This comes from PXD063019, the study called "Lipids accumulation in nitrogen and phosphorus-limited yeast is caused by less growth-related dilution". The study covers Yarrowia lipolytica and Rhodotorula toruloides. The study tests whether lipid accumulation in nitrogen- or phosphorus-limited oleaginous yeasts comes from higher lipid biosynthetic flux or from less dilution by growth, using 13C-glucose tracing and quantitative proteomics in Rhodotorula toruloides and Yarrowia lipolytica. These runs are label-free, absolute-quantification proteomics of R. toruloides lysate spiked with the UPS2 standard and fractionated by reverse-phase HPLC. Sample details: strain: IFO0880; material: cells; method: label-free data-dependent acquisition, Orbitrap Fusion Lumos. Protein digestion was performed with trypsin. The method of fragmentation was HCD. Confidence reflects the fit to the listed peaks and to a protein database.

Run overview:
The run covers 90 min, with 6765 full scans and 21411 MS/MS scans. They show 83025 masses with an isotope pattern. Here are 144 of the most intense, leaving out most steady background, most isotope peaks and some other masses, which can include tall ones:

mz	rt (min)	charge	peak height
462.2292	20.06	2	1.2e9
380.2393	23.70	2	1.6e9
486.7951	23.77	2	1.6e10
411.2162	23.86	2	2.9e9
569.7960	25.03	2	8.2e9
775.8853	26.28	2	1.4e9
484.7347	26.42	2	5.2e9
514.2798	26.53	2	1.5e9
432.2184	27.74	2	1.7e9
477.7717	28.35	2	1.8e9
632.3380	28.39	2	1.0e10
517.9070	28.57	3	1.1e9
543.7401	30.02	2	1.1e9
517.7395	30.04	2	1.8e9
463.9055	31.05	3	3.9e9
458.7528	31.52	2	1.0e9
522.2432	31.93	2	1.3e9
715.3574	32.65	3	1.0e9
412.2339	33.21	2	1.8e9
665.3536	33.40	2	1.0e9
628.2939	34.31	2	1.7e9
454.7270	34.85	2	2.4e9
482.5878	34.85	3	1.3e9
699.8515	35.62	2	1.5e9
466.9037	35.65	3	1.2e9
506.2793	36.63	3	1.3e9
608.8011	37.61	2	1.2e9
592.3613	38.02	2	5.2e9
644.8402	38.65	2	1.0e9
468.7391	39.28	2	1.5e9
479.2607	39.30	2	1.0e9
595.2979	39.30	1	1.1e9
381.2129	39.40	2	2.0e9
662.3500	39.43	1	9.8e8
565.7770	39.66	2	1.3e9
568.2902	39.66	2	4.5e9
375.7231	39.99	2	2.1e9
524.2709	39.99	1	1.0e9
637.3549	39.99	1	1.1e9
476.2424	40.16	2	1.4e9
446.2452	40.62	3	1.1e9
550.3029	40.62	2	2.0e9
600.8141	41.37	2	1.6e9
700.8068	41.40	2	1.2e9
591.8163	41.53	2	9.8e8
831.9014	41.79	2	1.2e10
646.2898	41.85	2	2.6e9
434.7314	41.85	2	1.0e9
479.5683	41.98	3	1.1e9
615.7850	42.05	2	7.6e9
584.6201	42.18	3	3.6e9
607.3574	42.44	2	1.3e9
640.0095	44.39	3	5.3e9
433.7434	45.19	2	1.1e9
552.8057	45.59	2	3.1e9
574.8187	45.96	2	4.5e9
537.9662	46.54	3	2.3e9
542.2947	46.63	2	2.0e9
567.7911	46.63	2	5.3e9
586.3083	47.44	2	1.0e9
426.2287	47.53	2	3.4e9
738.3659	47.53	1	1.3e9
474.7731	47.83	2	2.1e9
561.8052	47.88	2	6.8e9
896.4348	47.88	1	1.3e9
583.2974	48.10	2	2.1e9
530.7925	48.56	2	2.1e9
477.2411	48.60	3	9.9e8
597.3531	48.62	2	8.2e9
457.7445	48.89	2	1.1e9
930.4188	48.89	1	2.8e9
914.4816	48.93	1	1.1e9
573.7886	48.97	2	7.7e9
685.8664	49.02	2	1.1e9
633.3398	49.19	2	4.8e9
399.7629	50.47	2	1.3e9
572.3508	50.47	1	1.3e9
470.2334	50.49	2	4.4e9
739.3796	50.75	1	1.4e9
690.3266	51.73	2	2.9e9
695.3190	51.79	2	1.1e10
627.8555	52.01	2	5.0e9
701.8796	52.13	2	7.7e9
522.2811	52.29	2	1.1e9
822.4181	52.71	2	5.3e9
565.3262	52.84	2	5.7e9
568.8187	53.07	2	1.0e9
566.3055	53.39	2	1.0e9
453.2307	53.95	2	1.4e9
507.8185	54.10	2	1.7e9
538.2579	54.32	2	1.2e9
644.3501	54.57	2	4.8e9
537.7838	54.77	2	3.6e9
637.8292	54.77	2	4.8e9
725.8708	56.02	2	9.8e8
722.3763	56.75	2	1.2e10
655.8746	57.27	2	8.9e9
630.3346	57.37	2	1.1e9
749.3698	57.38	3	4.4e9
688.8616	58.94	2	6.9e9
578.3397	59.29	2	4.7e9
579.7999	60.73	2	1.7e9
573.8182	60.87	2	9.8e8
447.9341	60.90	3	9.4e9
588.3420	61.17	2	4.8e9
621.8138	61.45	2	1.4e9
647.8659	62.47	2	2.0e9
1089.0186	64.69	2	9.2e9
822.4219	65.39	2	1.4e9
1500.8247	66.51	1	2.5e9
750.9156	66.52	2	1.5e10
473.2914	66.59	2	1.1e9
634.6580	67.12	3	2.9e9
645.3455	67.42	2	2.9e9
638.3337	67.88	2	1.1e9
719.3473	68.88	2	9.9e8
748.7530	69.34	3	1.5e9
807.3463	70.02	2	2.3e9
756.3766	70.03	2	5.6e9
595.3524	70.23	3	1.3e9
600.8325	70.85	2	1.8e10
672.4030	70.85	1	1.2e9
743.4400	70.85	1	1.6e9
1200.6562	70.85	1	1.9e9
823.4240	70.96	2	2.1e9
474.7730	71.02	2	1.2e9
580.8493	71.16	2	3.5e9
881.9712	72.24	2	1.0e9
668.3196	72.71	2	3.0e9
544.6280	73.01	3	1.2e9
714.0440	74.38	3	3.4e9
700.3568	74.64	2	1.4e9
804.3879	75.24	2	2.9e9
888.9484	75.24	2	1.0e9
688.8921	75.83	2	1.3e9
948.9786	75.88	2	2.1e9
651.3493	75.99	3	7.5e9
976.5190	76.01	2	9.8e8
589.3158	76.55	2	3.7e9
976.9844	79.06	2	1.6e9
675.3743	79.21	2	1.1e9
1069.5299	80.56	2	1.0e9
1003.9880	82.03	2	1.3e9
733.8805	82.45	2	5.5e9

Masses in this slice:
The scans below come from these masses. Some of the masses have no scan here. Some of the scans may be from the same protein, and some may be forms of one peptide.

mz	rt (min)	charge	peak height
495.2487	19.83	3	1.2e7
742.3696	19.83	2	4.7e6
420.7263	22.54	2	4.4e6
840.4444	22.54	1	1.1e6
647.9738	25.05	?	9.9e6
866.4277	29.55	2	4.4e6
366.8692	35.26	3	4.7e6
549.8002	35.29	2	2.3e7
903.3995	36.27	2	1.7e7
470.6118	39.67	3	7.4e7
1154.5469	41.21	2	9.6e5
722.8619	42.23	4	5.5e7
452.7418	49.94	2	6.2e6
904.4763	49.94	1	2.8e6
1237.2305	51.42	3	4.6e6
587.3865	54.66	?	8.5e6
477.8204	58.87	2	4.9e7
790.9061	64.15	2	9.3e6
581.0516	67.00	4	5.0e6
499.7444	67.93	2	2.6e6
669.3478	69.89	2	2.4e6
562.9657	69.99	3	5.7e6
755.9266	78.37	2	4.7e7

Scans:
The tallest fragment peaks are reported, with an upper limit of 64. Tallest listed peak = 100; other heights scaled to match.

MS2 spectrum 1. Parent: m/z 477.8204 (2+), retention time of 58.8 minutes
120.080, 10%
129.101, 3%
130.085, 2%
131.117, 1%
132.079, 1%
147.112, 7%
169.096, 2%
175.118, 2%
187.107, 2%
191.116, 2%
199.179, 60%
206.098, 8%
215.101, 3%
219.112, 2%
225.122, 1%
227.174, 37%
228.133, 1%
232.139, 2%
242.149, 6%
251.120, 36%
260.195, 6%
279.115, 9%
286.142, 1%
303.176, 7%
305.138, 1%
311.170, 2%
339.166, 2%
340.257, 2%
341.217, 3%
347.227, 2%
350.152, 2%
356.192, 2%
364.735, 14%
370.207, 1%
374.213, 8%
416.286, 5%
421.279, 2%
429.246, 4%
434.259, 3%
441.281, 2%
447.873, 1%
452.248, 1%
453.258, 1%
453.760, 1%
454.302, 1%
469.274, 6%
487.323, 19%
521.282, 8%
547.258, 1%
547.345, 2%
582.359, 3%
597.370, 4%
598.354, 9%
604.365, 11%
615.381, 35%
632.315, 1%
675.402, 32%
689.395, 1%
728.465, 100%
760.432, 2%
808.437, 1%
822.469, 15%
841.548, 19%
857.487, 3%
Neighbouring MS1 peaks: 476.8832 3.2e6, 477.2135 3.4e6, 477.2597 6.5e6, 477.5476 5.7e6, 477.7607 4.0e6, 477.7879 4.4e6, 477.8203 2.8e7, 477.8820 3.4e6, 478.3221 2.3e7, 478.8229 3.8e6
Likeliest peptide: LLIQAGVIK
Chance of being right: 99%
Other possibilities: none close
Fragment ions:
- 129.101: y1-H2O
- 130.085: y1-NH3
- 147.112: y1
- 199.179: a2
- 227.174: b2
- 228.133: int. AGV
- 242.149: int. IQ
- 260.195: y2
- 340.257: b3
- 341.217: int. AGVI
- 356.192: int. QAGV
- 364.735: y7(2+)
- 370.207: int. IQAG
- 416.286: y4
- 421.279: y8(2+)
- 487.323: y5
- 598.354: y6-NH3
- 615.381: y6
- 728.465: y7
- 841.548: y8

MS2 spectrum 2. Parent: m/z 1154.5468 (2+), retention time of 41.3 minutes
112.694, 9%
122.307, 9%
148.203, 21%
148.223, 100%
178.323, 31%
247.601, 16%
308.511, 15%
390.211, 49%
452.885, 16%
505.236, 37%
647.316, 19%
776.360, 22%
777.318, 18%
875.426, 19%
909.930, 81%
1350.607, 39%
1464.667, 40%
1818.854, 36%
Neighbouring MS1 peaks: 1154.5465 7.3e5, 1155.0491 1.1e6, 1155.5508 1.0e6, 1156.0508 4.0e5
Likeliest peptide: LSTSTPSAVNGTTTDVEAADGTGR
Chance of being right: 90%
Other possibilities: none close
Fragment ions:
- 390.211: y4
- 505.236: y5
- 647.316: y7
- 776.360: y8
- 875.426: y9
- 909.930: y19(2+)
- 1350.607: y14
- 1464.667: y15
- 1818.854: y19

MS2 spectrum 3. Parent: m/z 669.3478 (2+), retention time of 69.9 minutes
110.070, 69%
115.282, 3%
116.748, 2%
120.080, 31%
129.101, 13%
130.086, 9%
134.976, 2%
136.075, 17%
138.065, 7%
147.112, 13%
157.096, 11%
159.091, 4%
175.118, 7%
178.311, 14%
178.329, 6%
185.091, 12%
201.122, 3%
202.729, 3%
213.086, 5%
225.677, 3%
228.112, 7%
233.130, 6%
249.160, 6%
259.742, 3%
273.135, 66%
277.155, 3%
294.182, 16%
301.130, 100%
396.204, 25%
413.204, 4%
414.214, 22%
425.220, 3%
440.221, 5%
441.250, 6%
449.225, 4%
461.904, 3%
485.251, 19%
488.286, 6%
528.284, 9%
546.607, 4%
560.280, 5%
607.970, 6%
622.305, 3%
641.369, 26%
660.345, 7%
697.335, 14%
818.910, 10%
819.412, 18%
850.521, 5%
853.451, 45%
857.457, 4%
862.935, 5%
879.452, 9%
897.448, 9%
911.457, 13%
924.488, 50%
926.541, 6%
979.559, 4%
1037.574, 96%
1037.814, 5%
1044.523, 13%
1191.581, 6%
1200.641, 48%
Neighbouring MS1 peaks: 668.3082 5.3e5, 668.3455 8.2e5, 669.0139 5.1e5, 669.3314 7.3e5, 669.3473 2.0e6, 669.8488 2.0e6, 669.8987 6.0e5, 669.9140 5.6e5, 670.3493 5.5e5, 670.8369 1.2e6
Likeliest peptide: HYIAPDLSFFK
Chance of being right: 99%
Other possibilities: none close
Fragment ions:
- 110.070: H immonium
- 120.080: F immonium
- 129.101: y1-H2O
- 130.086: y1-NH3
- 136.075: Y immonium
- 147.112: y1
- 185.091: int. PD-CO
- 201.122: int. LS
- 213.086: int. PD
- 273.135: a2
- 277.155: y2-NH3
- 294.182: y2
- 301.130: b2
- 396.204: b3-H2O
- 413.204: int. PDLS
- 414.214: b3
- 440.221: b8-H2O(2+)
- 441.250: y3
- 449.225: b8(2+)
- 485.251: b4
- 528.284: y4
- 641.369: y5
- 660.345: precursor-H2O(2+)
- 697.335: b6
- 853.451: y7
- 879.452: b8-H2O
- 897.448: b8
- 924.488: y8
- 1037.574: y9
- 1044.523: b9
- 1191.581: b10
- 1200.641: y10

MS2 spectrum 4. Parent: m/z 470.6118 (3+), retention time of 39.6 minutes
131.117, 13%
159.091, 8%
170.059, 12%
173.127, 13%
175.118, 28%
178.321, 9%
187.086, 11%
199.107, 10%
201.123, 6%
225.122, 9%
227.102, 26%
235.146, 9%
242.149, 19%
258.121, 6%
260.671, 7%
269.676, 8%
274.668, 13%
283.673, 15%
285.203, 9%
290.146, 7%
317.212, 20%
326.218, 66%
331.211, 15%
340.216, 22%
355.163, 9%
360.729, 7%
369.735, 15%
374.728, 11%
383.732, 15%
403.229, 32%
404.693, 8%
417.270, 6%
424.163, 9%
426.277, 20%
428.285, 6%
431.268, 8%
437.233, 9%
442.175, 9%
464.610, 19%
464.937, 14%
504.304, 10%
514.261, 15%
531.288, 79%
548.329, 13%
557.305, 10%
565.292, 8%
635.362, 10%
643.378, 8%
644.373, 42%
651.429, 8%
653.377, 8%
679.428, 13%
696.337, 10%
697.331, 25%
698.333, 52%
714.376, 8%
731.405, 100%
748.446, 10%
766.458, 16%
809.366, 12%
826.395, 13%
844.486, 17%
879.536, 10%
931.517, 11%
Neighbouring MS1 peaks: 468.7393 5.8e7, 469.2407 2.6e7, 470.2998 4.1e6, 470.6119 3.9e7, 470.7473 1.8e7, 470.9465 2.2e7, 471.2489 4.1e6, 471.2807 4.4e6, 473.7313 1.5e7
Likeliest peptide: RKPPSISIQLDR
Chance of being right: 99%
Other possibilities: none close
Fragment ions:
- 173.127: int. SI-CO
- 175.118: y1
- 201.123: int. SI
- 242.149: int. IQ
- 274.668: b5-H2O(2+)
- 283.673: b5(2+)
- 285.203: b2
- 290.146: y2
- 331.211: b6-H2O(2+)
- 340.216: b6(2+)
- 374.728: b7-H2O(2+)
- 383.732: b7(2+)
- 403.229: y3
- 431.268: b8-H2O(2+)
- 464.610: precursor-H2O(3+)
- 464.937: precursor-NH3(3+)
- 504.304: b9(2+)
- 514.261: y4-NH3
- 531.288: y4
- 548.329: b5-H2O
- 644.373: y5
- 651.429: a6
- 679.428: b6
- 714.376: y6-NH3
- 731.405: y6
- 748.446: b7-H2O
- 766.458: b7
- 844.486: y7
- 879.536: b8
- 931.517: y8

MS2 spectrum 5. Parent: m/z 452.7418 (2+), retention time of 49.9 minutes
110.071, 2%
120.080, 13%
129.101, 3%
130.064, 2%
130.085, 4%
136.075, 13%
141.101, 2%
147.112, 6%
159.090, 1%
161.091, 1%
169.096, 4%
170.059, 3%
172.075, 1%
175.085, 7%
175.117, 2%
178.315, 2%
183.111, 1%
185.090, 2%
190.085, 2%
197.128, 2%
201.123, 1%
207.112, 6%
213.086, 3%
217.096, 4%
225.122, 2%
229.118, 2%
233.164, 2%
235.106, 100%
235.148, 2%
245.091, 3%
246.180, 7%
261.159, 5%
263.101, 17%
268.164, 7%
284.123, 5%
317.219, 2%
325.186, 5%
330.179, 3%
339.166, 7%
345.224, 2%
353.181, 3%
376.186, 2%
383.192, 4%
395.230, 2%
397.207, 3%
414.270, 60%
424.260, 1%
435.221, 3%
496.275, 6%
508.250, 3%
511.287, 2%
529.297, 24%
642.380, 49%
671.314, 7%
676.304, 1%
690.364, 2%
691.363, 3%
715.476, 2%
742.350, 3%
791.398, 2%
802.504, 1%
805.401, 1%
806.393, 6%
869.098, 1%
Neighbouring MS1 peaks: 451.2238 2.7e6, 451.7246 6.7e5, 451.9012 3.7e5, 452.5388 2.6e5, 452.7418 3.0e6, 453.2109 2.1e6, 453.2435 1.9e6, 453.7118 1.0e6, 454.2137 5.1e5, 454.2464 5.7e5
Likeliest peptide: DFIDPAVK
Chance of being right: 99%
Other possibilities: none close
Fragment ions:
- 120.080: F immonium
- 129.101: y1-H2O
- 130.085: y1-NH3
- 141.101: int. PA-CO
- 147.112: y1
- 169.096: int. PA
- 185.090: int. DP-CO
- 201.123: int. ID-CO
- 213.086: int. DP
- 229.118: int. ID
- 233.164: int. FI-CO
- 235.106: a2
- 245.091: b2-H2O
- 246.180: y2
- 261.159: int. FI
- 263.101: b2
- 268.164: int. PAV
- 284.123: int. DPA
- 317.219: y3
- 376.186: b3
- 383.192: int. DPAV
- 395.230: y7(2+)
- 397.207: int. IDPA
- 414.270: y4
- 511.287: y5-H2O
- 529.297: y5
- 642.380: y6

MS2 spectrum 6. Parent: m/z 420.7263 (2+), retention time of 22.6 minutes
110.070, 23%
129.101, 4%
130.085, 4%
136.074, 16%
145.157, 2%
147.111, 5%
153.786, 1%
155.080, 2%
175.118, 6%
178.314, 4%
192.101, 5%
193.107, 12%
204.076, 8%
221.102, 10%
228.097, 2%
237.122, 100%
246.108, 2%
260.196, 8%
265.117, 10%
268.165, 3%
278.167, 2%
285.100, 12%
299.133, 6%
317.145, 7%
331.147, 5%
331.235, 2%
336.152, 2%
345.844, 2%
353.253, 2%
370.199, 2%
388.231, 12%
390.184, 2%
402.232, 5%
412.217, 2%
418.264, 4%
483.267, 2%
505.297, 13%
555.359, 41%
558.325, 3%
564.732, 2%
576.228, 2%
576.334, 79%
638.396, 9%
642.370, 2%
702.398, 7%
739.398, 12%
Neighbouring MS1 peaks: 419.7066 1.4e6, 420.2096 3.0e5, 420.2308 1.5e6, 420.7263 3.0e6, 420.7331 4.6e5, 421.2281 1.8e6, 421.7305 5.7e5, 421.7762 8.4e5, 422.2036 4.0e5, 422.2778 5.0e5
Likeliest peptide: TYASSALK
Chance of being right: 99%
Other possibilities: none close
Fragment ions:
- 129.101: y1-H2O
- 130.085: y1-NH3
- 136.074: Y immonium
- 147.111: y1
- 228.097: int. ASS-H2O
- 237.122: a2
- 246.108: int. ASS
- 260.196: y2
- 265.117: b2
- 317.145: int. ASSA
- 331.235: y3
- 336.152: b3
- 370.199: y7(2+)
- 412.217: precursor-NH3(2+)
- 418.264: y4
- 505.297: y5
- 558.325: y6-H2O
- 576.334: y6
- 739.398: y7

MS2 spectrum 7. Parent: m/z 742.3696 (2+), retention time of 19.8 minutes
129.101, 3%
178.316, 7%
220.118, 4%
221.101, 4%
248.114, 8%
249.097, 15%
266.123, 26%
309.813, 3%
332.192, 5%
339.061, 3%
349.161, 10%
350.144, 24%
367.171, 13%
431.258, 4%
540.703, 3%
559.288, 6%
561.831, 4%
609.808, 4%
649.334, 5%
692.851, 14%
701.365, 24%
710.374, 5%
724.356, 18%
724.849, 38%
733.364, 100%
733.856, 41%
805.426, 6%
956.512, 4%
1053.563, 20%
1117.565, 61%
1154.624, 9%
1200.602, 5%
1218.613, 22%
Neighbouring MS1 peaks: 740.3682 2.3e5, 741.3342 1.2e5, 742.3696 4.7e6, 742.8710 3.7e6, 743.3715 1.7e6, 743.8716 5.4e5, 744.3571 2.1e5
Likeliest peptide: QHTPNTGVAM(ox)VGQK
Chance of being right: 90%
Other possibilities: none close
Fragment ions:
- 129.101: y1-H2O
- 248.114: b2-H2O
- 249.097: b2-NH3
- 266.123: b2
- 332.192: y3
- 349.161: b3-H2O
- 350.144: b3-NH3
- 367.171: b3
- 431.258: y4
- 559.288: y11(2+)
- 609.808: y12(2+)
- 649.334: y6
- 733.364: precursor-H2O(2+)
- 733.856: precursor-NH3(2+)
- 805.426: y8
- 956.512: y10-CH4SO
- 1053.563: y11-CH4SO
- 1117.565: y11
- 1200.602: y12-H2O
- 1218.613: y12

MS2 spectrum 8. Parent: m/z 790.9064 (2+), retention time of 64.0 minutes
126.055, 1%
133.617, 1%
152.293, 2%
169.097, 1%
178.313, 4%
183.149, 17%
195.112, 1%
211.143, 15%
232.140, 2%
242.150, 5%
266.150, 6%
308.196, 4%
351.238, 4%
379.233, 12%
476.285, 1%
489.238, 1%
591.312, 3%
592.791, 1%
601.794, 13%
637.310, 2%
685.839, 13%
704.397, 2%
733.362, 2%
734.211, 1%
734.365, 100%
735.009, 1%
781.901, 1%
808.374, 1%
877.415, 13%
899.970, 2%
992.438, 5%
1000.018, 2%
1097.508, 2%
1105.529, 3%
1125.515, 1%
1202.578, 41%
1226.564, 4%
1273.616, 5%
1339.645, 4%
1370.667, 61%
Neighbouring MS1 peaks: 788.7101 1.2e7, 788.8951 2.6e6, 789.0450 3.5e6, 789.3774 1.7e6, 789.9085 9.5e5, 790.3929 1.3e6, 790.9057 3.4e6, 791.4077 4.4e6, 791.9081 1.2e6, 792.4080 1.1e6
Likeliest peptide: LPPAPLDSGPFGAEGR
Chance of being right: 99%
Other possibilities: none close
Fragment ions:
- 169.097: int. PA
- 183.149: a2
- 195.112: int. PP
- 211.143: b2
- 232.140: y2
- 266.150: int. PPA
- 308.196: b3
- 351.238: a4
- 379.233: b4
- 476.285: b5
- 489.238: y5
- 591.312: int. PPAPLD
- 592.791: y12-H2O(2+)
- 601.794: y12(2+)
- 637.310: y13(2+)
- 685.839: y14(2+)
- 704.397: b7
- 733.362: y7
- 734.365: y15(2+)
- 781.901: precursor-H2O(2+)
- 877.415: y9
- 992.438: y10
- 1105.529: y11
- 1202.578: y12
- 1273.616: y13
- 1370.667: y14

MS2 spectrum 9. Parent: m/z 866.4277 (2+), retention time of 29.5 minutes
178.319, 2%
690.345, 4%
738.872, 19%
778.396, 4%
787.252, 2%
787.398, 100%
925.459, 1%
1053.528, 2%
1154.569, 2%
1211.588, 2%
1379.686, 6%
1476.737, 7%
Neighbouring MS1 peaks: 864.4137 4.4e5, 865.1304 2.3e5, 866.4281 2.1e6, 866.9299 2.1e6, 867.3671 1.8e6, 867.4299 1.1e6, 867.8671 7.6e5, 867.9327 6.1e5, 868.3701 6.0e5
Likeliest peptide: SAPPPAGTGASSSTSSLTR
Chance of being right: 90%
Other possibilities: none close
Fragment ions:
- 690.345: y15(2+)
- 738.872: y16(2+)
- 778.396: y17-H2O(2+)
- 787.398: y17(2+)
- 925.459: y9
- 1053.528: y11
- 1154.569: y12
- 1211.588: y13
- 1379.686: y15
- 1476.737: y16

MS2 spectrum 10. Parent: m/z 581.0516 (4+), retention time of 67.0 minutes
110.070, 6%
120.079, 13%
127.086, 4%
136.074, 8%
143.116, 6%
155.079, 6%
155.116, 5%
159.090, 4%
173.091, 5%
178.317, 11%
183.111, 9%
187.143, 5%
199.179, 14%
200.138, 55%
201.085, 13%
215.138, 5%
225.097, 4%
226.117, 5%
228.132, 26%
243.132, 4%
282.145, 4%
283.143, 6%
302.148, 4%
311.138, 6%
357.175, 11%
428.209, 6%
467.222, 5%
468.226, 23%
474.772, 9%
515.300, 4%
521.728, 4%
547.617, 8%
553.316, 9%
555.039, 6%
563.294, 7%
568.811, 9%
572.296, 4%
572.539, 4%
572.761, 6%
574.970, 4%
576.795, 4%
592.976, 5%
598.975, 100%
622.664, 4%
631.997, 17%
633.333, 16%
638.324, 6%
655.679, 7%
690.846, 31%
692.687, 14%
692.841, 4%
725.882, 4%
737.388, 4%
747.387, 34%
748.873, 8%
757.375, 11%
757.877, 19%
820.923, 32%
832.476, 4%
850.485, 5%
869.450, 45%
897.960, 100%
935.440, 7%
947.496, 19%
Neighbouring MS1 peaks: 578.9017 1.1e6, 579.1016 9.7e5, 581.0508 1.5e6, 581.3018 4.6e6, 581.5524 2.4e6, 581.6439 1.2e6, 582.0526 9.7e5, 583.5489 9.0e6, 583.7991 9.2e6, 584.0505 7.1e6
Likeliest peptide: NLEAVGPFLDEHEEILSRPR
Chance of being right: 99%
Other possibilities: none close
Fragment ions:
- 110.070: H immonium
- 120.079: F immonium
- 127.086: int. GP-CO
- 155.079: int. GP
- 173.091: int. EA-CO
- 200.138: a2
- 201.085: int. EA
- 215.138: int. LE-CO
- 228.132: b2
- 243.132: int. LE
- 302.148: int. GPF
- 357.175: b3
- 428.209: b4
- 515.300: y4
- 547.617: y13(3+)
- 568.811: y9(2+)
- 576.795: precursor-NH3(4+)
- 598.975: y15(3+)
- 631.997: y16(3+)
- 633.333: y10(2+)
- 655.679: y17(3+)
- 690.846: y11(2+)
- 747.387: y12(2+)
- 820.923: y13(2+)
- 869.450: y14(2+)
- 897.960: y15(2+)
- 947.496: y16(2+)

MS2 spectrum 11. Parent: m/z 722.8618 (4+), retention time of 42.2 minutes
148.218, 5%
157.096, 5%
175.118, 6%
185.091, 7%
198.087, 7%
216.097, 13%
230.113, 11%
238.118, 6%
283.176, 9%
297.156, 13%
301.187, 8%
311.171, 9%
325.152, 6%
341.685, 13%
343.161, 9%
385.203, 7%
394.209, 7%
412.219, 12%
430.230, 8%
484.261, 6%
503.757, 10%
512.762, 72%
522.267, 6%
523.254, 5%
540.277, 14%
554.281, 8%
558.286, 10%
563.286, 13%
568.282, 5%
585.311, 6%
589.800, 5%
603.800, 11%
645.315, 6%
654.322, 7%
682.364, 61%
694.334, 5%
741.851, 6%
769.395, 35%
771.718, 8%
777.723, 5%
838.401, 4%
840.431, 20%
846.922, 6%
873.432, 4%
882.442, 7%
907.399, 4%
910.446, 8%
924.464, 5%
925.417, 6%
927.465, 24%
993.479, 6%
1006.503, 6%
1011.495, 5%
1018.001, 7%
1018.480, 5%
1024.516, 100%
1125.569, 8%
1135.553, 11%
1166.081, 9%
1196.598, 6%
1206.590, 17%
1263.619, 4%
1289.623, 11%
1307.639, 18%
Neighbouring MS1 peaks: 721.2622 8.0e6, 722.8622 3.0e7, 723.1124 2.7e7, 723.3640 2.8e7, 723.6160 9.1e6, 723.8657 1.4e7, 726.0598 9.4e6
Likeliest peptide: AGSLTQPAQPYHGSSPLATPSASPTTAHR
Chance of being right: 99%
Other possibilities: none close
Fragment ions:
- 157.096: int. SP-CO
- 175.118: y1
- 185.091: int. SP
- 198.087: b3-H2O
- 216.097: b3
- 230.113: int. TQ
- 297.156: int. QPA
- 311.171: b4-H2O
- 341.685: y6(2+)
- 343.161: int. PSAS
- 385.203: y7(2+)
- 394.209: int. PAQP
- 412.219: b5-H2O
- 430.230: b5
- 484.261: y4
- 503.757: y10-H2O(2+)
- 512.762: y10(2+)
- 540.277: b6-H2O
- 554.281: y11-H2O(2+)
- 558.286: b6
- 563.286: y11(2+)
- 568.282: y5-NH3
- 585.311: y5
- 589.800: y12-H2O(2+)
- 682.364: y6
- 694.334: int. PAQPYH
- 741.851: b15(2+)
- 769.395: y7
- 777.723: y23(3+)
- 838.401: b17-NH3(2+)
- 840.431: y8
- 846.922: b17(2+)
- 873.432: b18-H2O(2+)
- 882.442: b18(2+)
- 910.446: y9-NH3
- 927.465: y9
- 1006.503: y10-H2O
- 1018.001: y20(2+)
- 1024.516: y10
- 1125.569: y11
- 1166.081: y23(2+)
- 1196.598: y12

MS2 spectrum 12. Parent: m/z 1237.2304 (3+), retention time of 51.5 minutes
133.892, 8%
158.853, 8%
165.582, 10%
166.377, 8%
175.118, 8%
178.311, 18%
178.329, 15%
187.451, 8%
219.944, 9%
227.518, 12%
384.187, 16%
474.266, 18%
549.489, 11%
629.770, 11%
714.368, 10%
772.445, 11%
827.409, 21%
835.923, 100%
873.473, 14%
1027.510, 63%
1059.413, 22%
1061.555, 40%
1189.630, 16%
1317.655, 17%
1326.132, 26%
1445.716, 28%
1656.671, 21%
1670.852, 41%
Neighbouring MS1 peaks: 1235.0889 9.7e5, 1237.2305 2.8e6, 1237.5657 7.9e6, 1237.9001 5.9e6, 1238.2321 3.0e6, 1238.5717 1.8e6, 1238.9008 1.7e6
Likeliest peptide: EPATGGDEQSSPANEDAPASQPQQQQSTTNLADLAR
Chance of being right: 90%
Other possibilities: none close
Fragment ions:
- 175.118: y1
- 384.187: int. PASQ
- 474.266: y4
- 714.368: y13-H2O(2+)
- 772.445: y7
- 827.409: y15-NH3(2+)
- 835.923: y15(2+)
- 873.473: y8
- 1027.510: y19(2+)
- 1059.413: b11
- 1061.555: y10
- 1189.630: y11
- 1317.655: y12
- 1326.132: y25(2+)
- 1445.716: y13
- 1656.671: b17
- 1670.852: y15

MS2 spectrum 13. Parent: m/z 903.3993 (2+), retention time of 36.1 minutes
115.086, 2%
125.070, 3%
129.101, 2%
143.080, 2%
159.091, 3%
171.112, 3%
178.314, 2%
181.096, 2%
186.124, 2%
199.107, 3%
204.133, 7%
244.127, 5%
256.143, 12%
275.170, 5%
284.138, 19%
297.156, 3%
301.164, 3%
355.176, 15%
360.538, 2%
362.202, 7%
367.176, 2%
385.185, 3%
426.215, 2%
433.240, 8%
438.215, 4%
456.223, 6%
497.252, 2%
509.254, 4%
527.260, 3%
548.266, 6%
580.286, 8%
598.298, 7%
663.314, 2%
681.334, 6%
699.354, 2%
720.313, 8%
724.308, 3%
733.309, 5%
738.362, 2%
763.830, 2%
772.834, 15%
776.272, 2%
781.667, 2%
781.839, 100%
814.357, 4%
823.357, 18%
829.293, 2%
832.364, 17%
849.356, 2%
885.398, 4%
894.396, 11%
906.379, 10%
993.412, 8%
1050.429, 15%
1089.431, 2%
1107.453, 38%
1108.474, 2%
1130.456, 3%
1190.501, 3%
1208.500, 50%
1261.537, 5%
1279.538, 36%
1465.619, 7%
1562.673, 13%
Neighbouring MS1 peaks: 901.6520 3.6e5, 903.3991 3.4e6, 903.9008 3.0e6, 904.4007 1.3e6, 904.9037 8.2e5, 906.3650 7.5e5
Likeliest peptide: AATPWATGGSGEGDDASAGK
Chance of being right: 99%
Other possibilities: none close
Fragment ions:
- 115.086: a2
- 125.070: b2-H2O
- 129.101: y1-H2O
- 143.080: b2
- 159.091: W immonium
- 171.112: int. TP-CO
- 181.096: int. TP-H2O
- 186.124: y2-H2O
- 199.107: int. TP
- 204.133: y2
- 244.127: b3
- 256.143: int. PW-CO
- 275.170: y3
- 284.138: int. PW
- 355.176: int. PWA
- 362.202: y4
- 367.176: int. TPW-H2O
- 385.185: int. TPW
- 433.240: y5
- 456.223: int. ATPW
- 509.254: b5-H2O
- 527.260: b5
- 548.266: y6
- 580.286: b6-H2O
- 598.298: b6
- 681.334: b7-H2O
- 699.354: b7
- 720.313: y8
- 724.308: y16-H2O(2+)
- 733.309: y16(2+)
- 738.362: b8-H2O
- 772.834: y17-H2O(2+)
- 781.839: y17(2+)
- 823.357: y18-H2O(2+)
- 832.364: y18(2+)
- 849.356: y9
- 894.396: precursor-H2O(2+)
- 906.379: y10
- 993.412: y11
- 1050.429: y12
- 1089.431: y13-H2O
- 1107.453: y13
- 1190.501: y14-H2O
- 1208.500: y14
- 1261.537: y15-H2O
- 1279.538: y15
- 1465.619: y16
- 1562.673: y17

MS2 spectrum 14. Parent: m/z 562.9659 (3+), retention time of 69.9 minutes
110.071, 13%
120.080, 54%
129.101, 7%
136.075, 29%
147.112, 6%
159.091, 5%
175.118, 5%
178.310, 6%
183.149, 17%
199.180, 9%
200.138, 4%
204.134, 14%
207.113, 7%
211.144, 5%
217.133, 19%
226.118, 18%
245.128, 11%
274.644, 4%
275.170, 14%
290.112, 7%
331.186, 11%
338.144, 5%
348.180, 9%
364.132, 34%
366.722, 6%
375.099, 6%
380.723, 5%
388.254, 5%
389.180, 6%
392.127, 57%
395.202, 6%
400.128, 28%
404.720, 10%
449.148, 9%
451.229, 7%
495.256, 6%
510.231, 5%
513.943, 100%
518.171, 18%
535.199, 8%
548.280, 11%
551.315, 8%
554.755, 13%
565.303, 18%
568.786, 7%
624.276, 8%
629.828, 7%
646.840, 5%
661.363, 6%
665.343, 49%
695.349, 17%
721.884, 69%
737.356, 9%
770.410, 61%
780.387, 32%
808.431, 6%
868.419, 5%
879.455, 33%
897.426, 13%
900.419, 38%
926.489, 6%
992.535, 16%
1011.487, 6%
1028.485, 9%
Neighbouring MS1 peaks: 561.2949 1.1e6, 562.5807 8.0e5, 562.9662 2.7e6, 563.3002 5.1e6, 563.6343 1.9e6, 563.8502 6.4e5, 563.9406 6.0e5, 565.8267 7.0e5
Likeliest peptide: FPIAEHLVNDYLAGK
Chance of being right: 99%
Other possibilities: none close
Fragment ions:
- 110.071: H immonium
- 120.080: F immonium
- 129.101: y1-H2O
- 136.075: Y immonium
- 147.112: y1
- 183.149: int. PI-CO
- 204.134: y2
- 211.144: int. PI
- 217.133: a2
- 245.128: b2
- 275.170: y3
- 338.144: int. AEH
- 348.180: b6(2+)
- 388.254: y4
- 404.720: b7(2+)
- 451.229: int. IAEH
- 513.943: y14(3+)
- 548.280: int. PIAEH
- 551.315: y5
- 565.303: y10(2+)
- 568.786: b10(2+)
- 629.828: y11(2+)
- 661.363: int. PIAEHL
- 665.343: y12(2+)
- 695.349: b6
- 721.884: y13(2+)
- 770.410: y14(2+)
- 780.387: y7
- 808.431: b7
- 879.455: y8
- 992.535: y9

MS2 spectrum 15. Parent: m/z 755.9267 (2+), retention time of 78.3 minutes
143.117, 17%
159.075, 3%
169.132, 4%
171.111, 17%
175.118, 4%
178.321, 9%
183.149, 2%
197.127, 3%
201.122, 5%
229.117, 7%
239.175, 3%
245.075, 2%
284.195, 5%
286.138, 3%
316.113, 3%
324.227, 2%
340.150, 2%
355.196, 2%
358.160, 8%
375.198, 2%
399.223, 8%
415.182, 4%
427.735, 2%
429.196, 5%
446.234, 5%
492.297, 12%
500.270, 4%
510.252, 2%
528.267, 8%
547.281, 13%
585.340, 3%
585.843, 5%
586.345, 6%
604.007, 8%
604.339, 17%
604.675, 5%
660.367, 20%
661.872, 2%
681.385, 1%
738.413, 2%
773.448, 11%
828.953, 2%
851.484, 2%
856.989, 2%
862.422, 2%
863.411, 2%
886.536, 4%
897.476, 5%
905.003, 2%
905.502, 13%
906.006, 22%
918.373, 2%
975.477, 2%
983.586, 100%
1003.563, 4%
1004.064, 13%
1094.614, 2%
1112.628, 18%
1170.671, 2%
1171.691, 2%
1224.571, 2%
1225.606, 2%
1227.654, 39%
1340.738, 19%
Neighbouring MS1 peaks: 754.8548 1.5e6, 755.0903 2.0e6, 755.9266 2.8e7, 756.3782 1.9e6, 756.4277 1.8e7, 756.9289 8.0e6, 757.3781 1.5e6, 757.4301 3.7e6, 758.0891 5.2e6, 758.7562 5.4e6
Likeliest peptide: AVLDEPLLLTAAER
Chance of being right: 99%
Other possibilities: none close
Fragment ions:
- 143.117: a2
- 171.111: b2
- 175.118: y1
- 201.122: int. LD-CO
- 229.117: int. LD
- 245.075: int. DE
- 284.195: b3
- 324.227: int. PLL
- 340.150: int. LDE-H2O
- 358.160: int. LDE
- 375.198: y3
- 399.223: b4
- 446.234: y4
- 492.297: y9(2+)
- 500.270: a5
- 510.252: b5-H2O
- 528.267: b5
- 547.281: y5
- 660.367: y6
- 661.872: y12-H2O(2+)
- 773.448: y7
- 851.484: b8
- 886.536: y8
- 983.586: y9
- 1094.614: y10-H2O
- 1112.628: y10
- 1227.654: y11
- 1340.738: y12

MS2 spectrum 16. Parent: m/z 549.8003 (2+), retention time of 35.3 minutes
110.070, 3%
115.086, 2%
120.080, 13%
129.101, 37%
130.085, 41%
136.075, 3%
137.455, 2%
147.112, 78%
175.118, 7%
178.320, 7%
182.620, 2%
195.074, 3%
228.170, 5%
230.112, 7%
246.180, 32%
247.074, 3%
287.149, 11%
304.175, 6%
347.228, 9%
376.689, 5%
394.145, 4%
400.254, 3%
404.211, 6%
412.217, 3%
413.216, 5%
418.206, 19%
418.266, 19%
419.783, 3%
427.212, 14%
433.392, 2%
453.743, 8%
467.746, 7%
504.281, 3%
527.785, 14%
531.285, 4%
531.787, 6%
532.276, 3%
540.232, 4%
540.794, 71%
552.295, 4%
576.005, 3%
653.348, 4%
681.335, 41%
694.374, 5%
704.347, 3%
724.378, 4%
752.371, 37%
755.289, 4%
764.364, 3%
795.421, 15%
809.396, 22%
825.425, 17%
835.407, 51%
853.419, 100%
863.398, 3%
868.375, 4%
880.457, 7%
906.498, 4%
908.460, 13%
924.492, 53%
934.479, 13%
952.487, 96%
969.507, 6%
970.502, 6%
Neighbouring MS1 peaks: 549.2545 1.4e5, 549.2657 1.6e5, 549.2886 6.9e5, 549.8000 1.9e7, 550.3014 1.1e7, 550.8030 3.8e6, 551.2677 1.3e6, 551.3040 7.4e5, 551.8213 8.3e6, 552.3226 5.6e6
Likeliest peptide: FRTFEATVK
Chance of being right: 99%
Other possibilities: none close
Fragment ions:
- 120.080: F immonium
- 129.101: y1-H2O
- 130.085: y1-NH3
- 147.112: y1
- 228.170: y2-H2O
- 246.180: y2
- 287.149: b2-NH3
- 304.175: b2
- 347.228: y3
- 376.689: b6(2+)
- 400.254: y4-H2O
- 418.206: b7-H2O(2+)
- 418.266: y4
- 427.212: b7(2+)
- 467.746: b8-H2O(2+)
- 540.794: precursor-H2O(2+)
- 552.295: b4
- 681.335: b5
- 694.374: y6
- 724.378: a6
- 752.371: b6
- 795.421: y7
- 825.425: a7
- 835.407: b7-H2O
- 853.419: b7
- 924.492: a8
- 934.479: b8-H2O
- 952.487: b8

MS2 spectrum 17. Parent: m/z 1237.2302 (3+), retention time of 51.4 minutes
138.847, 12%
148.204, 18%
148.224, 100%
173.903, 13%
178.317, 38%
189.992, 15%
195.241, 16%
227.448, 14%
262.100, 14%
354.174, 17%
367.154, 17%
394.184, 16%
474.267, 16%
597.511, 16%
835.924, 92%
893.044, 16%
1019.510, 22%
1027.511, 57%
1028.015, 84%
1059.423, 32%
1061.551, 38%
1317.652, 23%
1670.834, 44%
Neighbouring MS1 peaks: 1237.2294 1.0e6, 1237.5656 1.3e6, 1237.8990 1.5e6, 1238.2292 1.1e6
Same precursor as scan 12 and at about the same time. The peaks in common include that scan's b11, y4, y10, y12, y15, y15(2+) and y19(2+).
Likeliest peptide: EPATGGDEQSSPANEDAPASQPQQQQSTTNLADLAR
Chance of being right: 60%
Other possibilities: none close
Fragment ions:
- 354.174: int. QPQ
- 474.267: y4
- 835.924: y15(2+)
- 1027.511: y19(2+)
- 1028.015: y19(2+) isotope
- 1059.423: b11
- 1061.551: y10
- 1317.652: y12
- 1670.834: y15

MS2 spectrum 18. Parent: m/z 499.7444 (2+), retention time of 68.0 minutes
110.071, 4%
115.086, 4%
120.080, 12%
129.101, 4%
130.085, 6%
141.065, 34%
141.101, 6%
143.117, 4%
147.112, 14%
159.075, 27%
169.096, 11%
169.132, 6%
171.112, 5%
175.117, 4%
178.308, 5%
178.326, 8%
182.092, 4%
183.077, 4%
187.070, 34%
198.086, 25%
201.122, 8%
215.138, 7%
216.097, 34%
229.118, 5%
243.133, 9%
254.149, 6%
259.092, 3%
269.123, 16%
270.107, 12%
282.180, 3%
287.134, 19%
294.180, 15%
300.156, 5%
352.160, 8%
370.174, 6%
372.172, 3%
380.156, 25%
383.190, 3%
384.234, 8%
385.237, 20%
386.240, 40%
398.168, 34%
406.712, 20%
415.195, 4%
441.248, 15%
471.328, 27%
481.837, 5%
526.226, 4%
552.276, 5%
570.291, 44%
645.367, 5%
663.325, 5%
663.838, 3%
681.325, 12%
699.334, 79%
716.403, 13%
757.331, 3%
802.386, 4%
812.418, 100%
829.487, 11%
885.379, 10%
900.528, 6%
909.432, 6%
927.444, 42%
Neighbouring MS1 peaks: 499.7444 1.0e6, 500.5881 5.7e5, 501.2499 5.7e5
Likeliest peptide: ADLEEFFK
Chance of being right: 99%
Other possibilities: none close
Fragment ions:
- 120.080: F immonium
- 129.101: y1-H2O
- 130.085: y1-NH3
- 147.112: y1
- 159.075: a2
- 187.070: b2
- 201.122: int. DL-CO
- 215.138: int. LE-CO
- 229.118: int. DL
- 243.133: int. LE
- 259.092: int. EE
- 294.180: y2
- 300.156: b3
- 406.712: y6(2+)
- 441.248: y3
- 552.276: y4-H2O
- 570.291: y4
- 681.325: y5-H2O
- 699.334: y5
- 812.418: y6
- 909.432: y7-H2O
- 927.444: y7

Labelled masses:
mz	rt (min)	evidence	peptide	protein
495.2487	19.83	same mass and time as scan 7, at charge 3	QHTPNTGVAM(ox)VGQK	Ribosomal protein S16-domain containing protein (A0A0K3CNJ8)
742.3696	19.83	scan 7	QHTPNTGVAM(ox)VGQK	Ribosomal protein S16-domain containing protein (A0A0K3CNJ8)
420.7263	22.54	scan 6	TYASSALK	BY PROTMAP: gi|472581710|gb|EMS19433.1| 2-deoxyglucose-6-phosphatase [Rhodosporidium toruloides NP11] gi|647398326|emb|CDR42130.1| RHTO0S06e10154g1_1 [Rhodosporidium toruloides] (A0A0K3C990)
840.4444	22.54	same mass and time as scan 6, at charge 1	TYASSALK	BY PROTMAP: gi|472581710|gb|EMS19433.1| 2-deoxyglucose-6-phosphatase [Rhodosporidium toruloides NP11] gi|647398326|emb|CDR42130.1| RHTO0S06e10154g1_1 [Rhodosporidium toruloides] (A0A0K3C990)
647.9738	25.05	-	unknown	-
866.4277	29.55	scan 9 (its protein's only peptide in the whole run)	SAPPPAGTGASSSTSSLTR	BY PROTMAP: gi|472581805|gb|EMS19520.1| actin polymerization protein [Rhodosporidium toruloides NP11] (A0A0K3CQD3) (rests on one peptide)
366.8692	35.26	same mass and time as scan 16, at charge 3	FRTFEATVK	BY PROTMAP: gi|472581710|gb|EMS19433.1| 2-deoxyglucose-6-phosphatase [Rhodosporidium toruloides NP11] gi|647398326|emb|CDR42130.1| RHTO0S06e10154g1_1 [Rhodosporidium toruloides] (A0A0K3C990)
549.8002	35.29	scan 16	FRTFEATVK	BY PROTMAP: gi|472581710|gb|EMS19433.1| 2-deoxyglucose-6-phosphatase [Rhodosporidium toruloides NP11] gi|647398326|emb|CDR42130.1| RHTO0S06e10154g1_1 [Rhodosporidium toruloides] (A0A0K3C990)
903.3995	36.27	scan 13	AATPWATGGSGEGDDASAGK	BY PROTMAP: gi|342319143|gb|EGU11093.1| Proteophosphoglycan 5 [Rhodotorula glutinis ATCC 204091] (A0A0K3CIZ0)
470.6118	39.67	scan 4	RKPPSISIQLDR	BY PROTMAP: gi|342319143|gb|EGU11093.1| Proteophosphoglycan 5 [Rhodotorula glutinis ATCC 204091] (A0A0K3CIZ0)
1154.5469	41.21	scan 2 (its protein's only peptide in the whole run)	LSTSTPSAVNGTTTDVEAADGTGR	BY PROTMAP: gi|647399367|emb|CDR43988.1| RHTO0S08e09032g1_1 [Rhodosporidium toruloides] (A0A0K3CJ42) (rests on one peptide)
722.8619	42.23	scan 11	AGSLTQPAQPYHGSSPLATPSASPTTAHR	a variant or close relative of BY PROTMAP: gi|342319143|gb|EGU11093.1| Proteophosphoglycan 5 [Rhodotorula glutinis ATCC 204091] (A0A0K3CIZ0)
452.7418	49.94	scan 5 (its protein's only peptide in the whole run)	DFIDPAVK	NAD-dependent epimerase/dehydratase domain-containing protein (A0A2T0AFX1) (rests on one peptide)
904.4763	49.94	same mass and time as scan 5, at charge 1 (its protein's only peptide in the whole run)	DFIDPAVK	NAD-dependent epimerase/dehydratase domain-containing protein (A0A2T0AFX1) (rests on one peptide)
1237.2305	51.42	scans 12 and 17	EPATGGDEQSSPANEDAPASQPQQQQSTTNLADLAR	BY PROTMAP: gi|342319143|gb|EGU11093.1| Proteophosphoglycan 5 [Rhodotorula glutinis ATCC 204091] (A0A0K3CIZ0)
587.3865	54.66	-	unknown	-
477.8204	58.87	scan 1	LLIQAGVIK	Ribosomal protein S16-domain containing protein (A0A0K3CNJ8)
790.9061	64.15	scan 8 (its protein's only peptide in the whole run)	LPPAPLDSGPFGAEGR	Fungal specific transcription factor domain-domain containing protein (A0A0K3CJF2) (rests on one peptide)
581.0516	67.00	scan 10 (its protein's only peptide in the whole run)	NLEAVGPFLDEHEEILSRPR	a variant or close relative of FGENESH: predicted gene_4.215 protein (A0A0K3CCD9) (rests on one peptide)
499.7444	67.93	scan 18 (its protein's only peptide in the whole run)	ADLEEFFK	isopentenyl-diphosphate Delta-isomerase (A0A2T0A644) (rests on one peptide)
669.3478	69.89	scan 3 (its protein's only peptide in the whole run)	HYIAPDLSFFK	Uricase (A0A0K3CP09) (rests on one peptide)
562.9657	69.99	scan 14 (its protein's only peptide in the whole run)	FPIAEHLVNDYLAGK	Vacuolar transporter chaperone complex subunit 4 (A0A2T0ADB3) (rests on one peptide)
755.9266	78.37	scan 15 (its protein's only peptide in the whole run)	AVLDEPLLLTAAER	BY PROTMAP: gi|472582238|gb|EMS19934.1| HD domain containing protein [Rhodosporidium toruloides NP11] gi|647399659|emb|CDR44557.1| RHTO0S09e06216g1_1 [Rhodosporidium toruloides] (A0A0K3CMN6) (rests on one peptide)

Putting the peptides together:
- Scans 1 and 7: 2 peptides of Ribosomal protein S16-domain containing protein (FGENESH: predicted gene_13.244, A0A0K3CNJ8). These scans cover residues 69-82 and 108-116 of its 165 residues.
- Scans 4, 11, 12 and 13: 4 peptides of BY PROTMAP: gi|342319143|gb|EGU11093.1| Proteophosphoglycan 5 [Rhodotorula glutinis ATCC 204091] (FGENESH: predicted gene_10.332, A0A0K3CIZ0) or of its close relatives. Scan 17 may belong here too.
- Scans 6 and 16: 2 peptides of BY PROTMAP: gi|472581710|gb|EMS19433.1| 2-deoxyglucose-6-phosphatase [Rhodosporidium toruloides NP11] gi|647398326|emb|CDR42130.1| RHTO0S06e10154g1_1 [Rhodosporidium toruloides] (FGENESH: predicted gene_3.586, A0A0K3C990). These scans cover residues 129-136 and 218-226 of its 262 residues.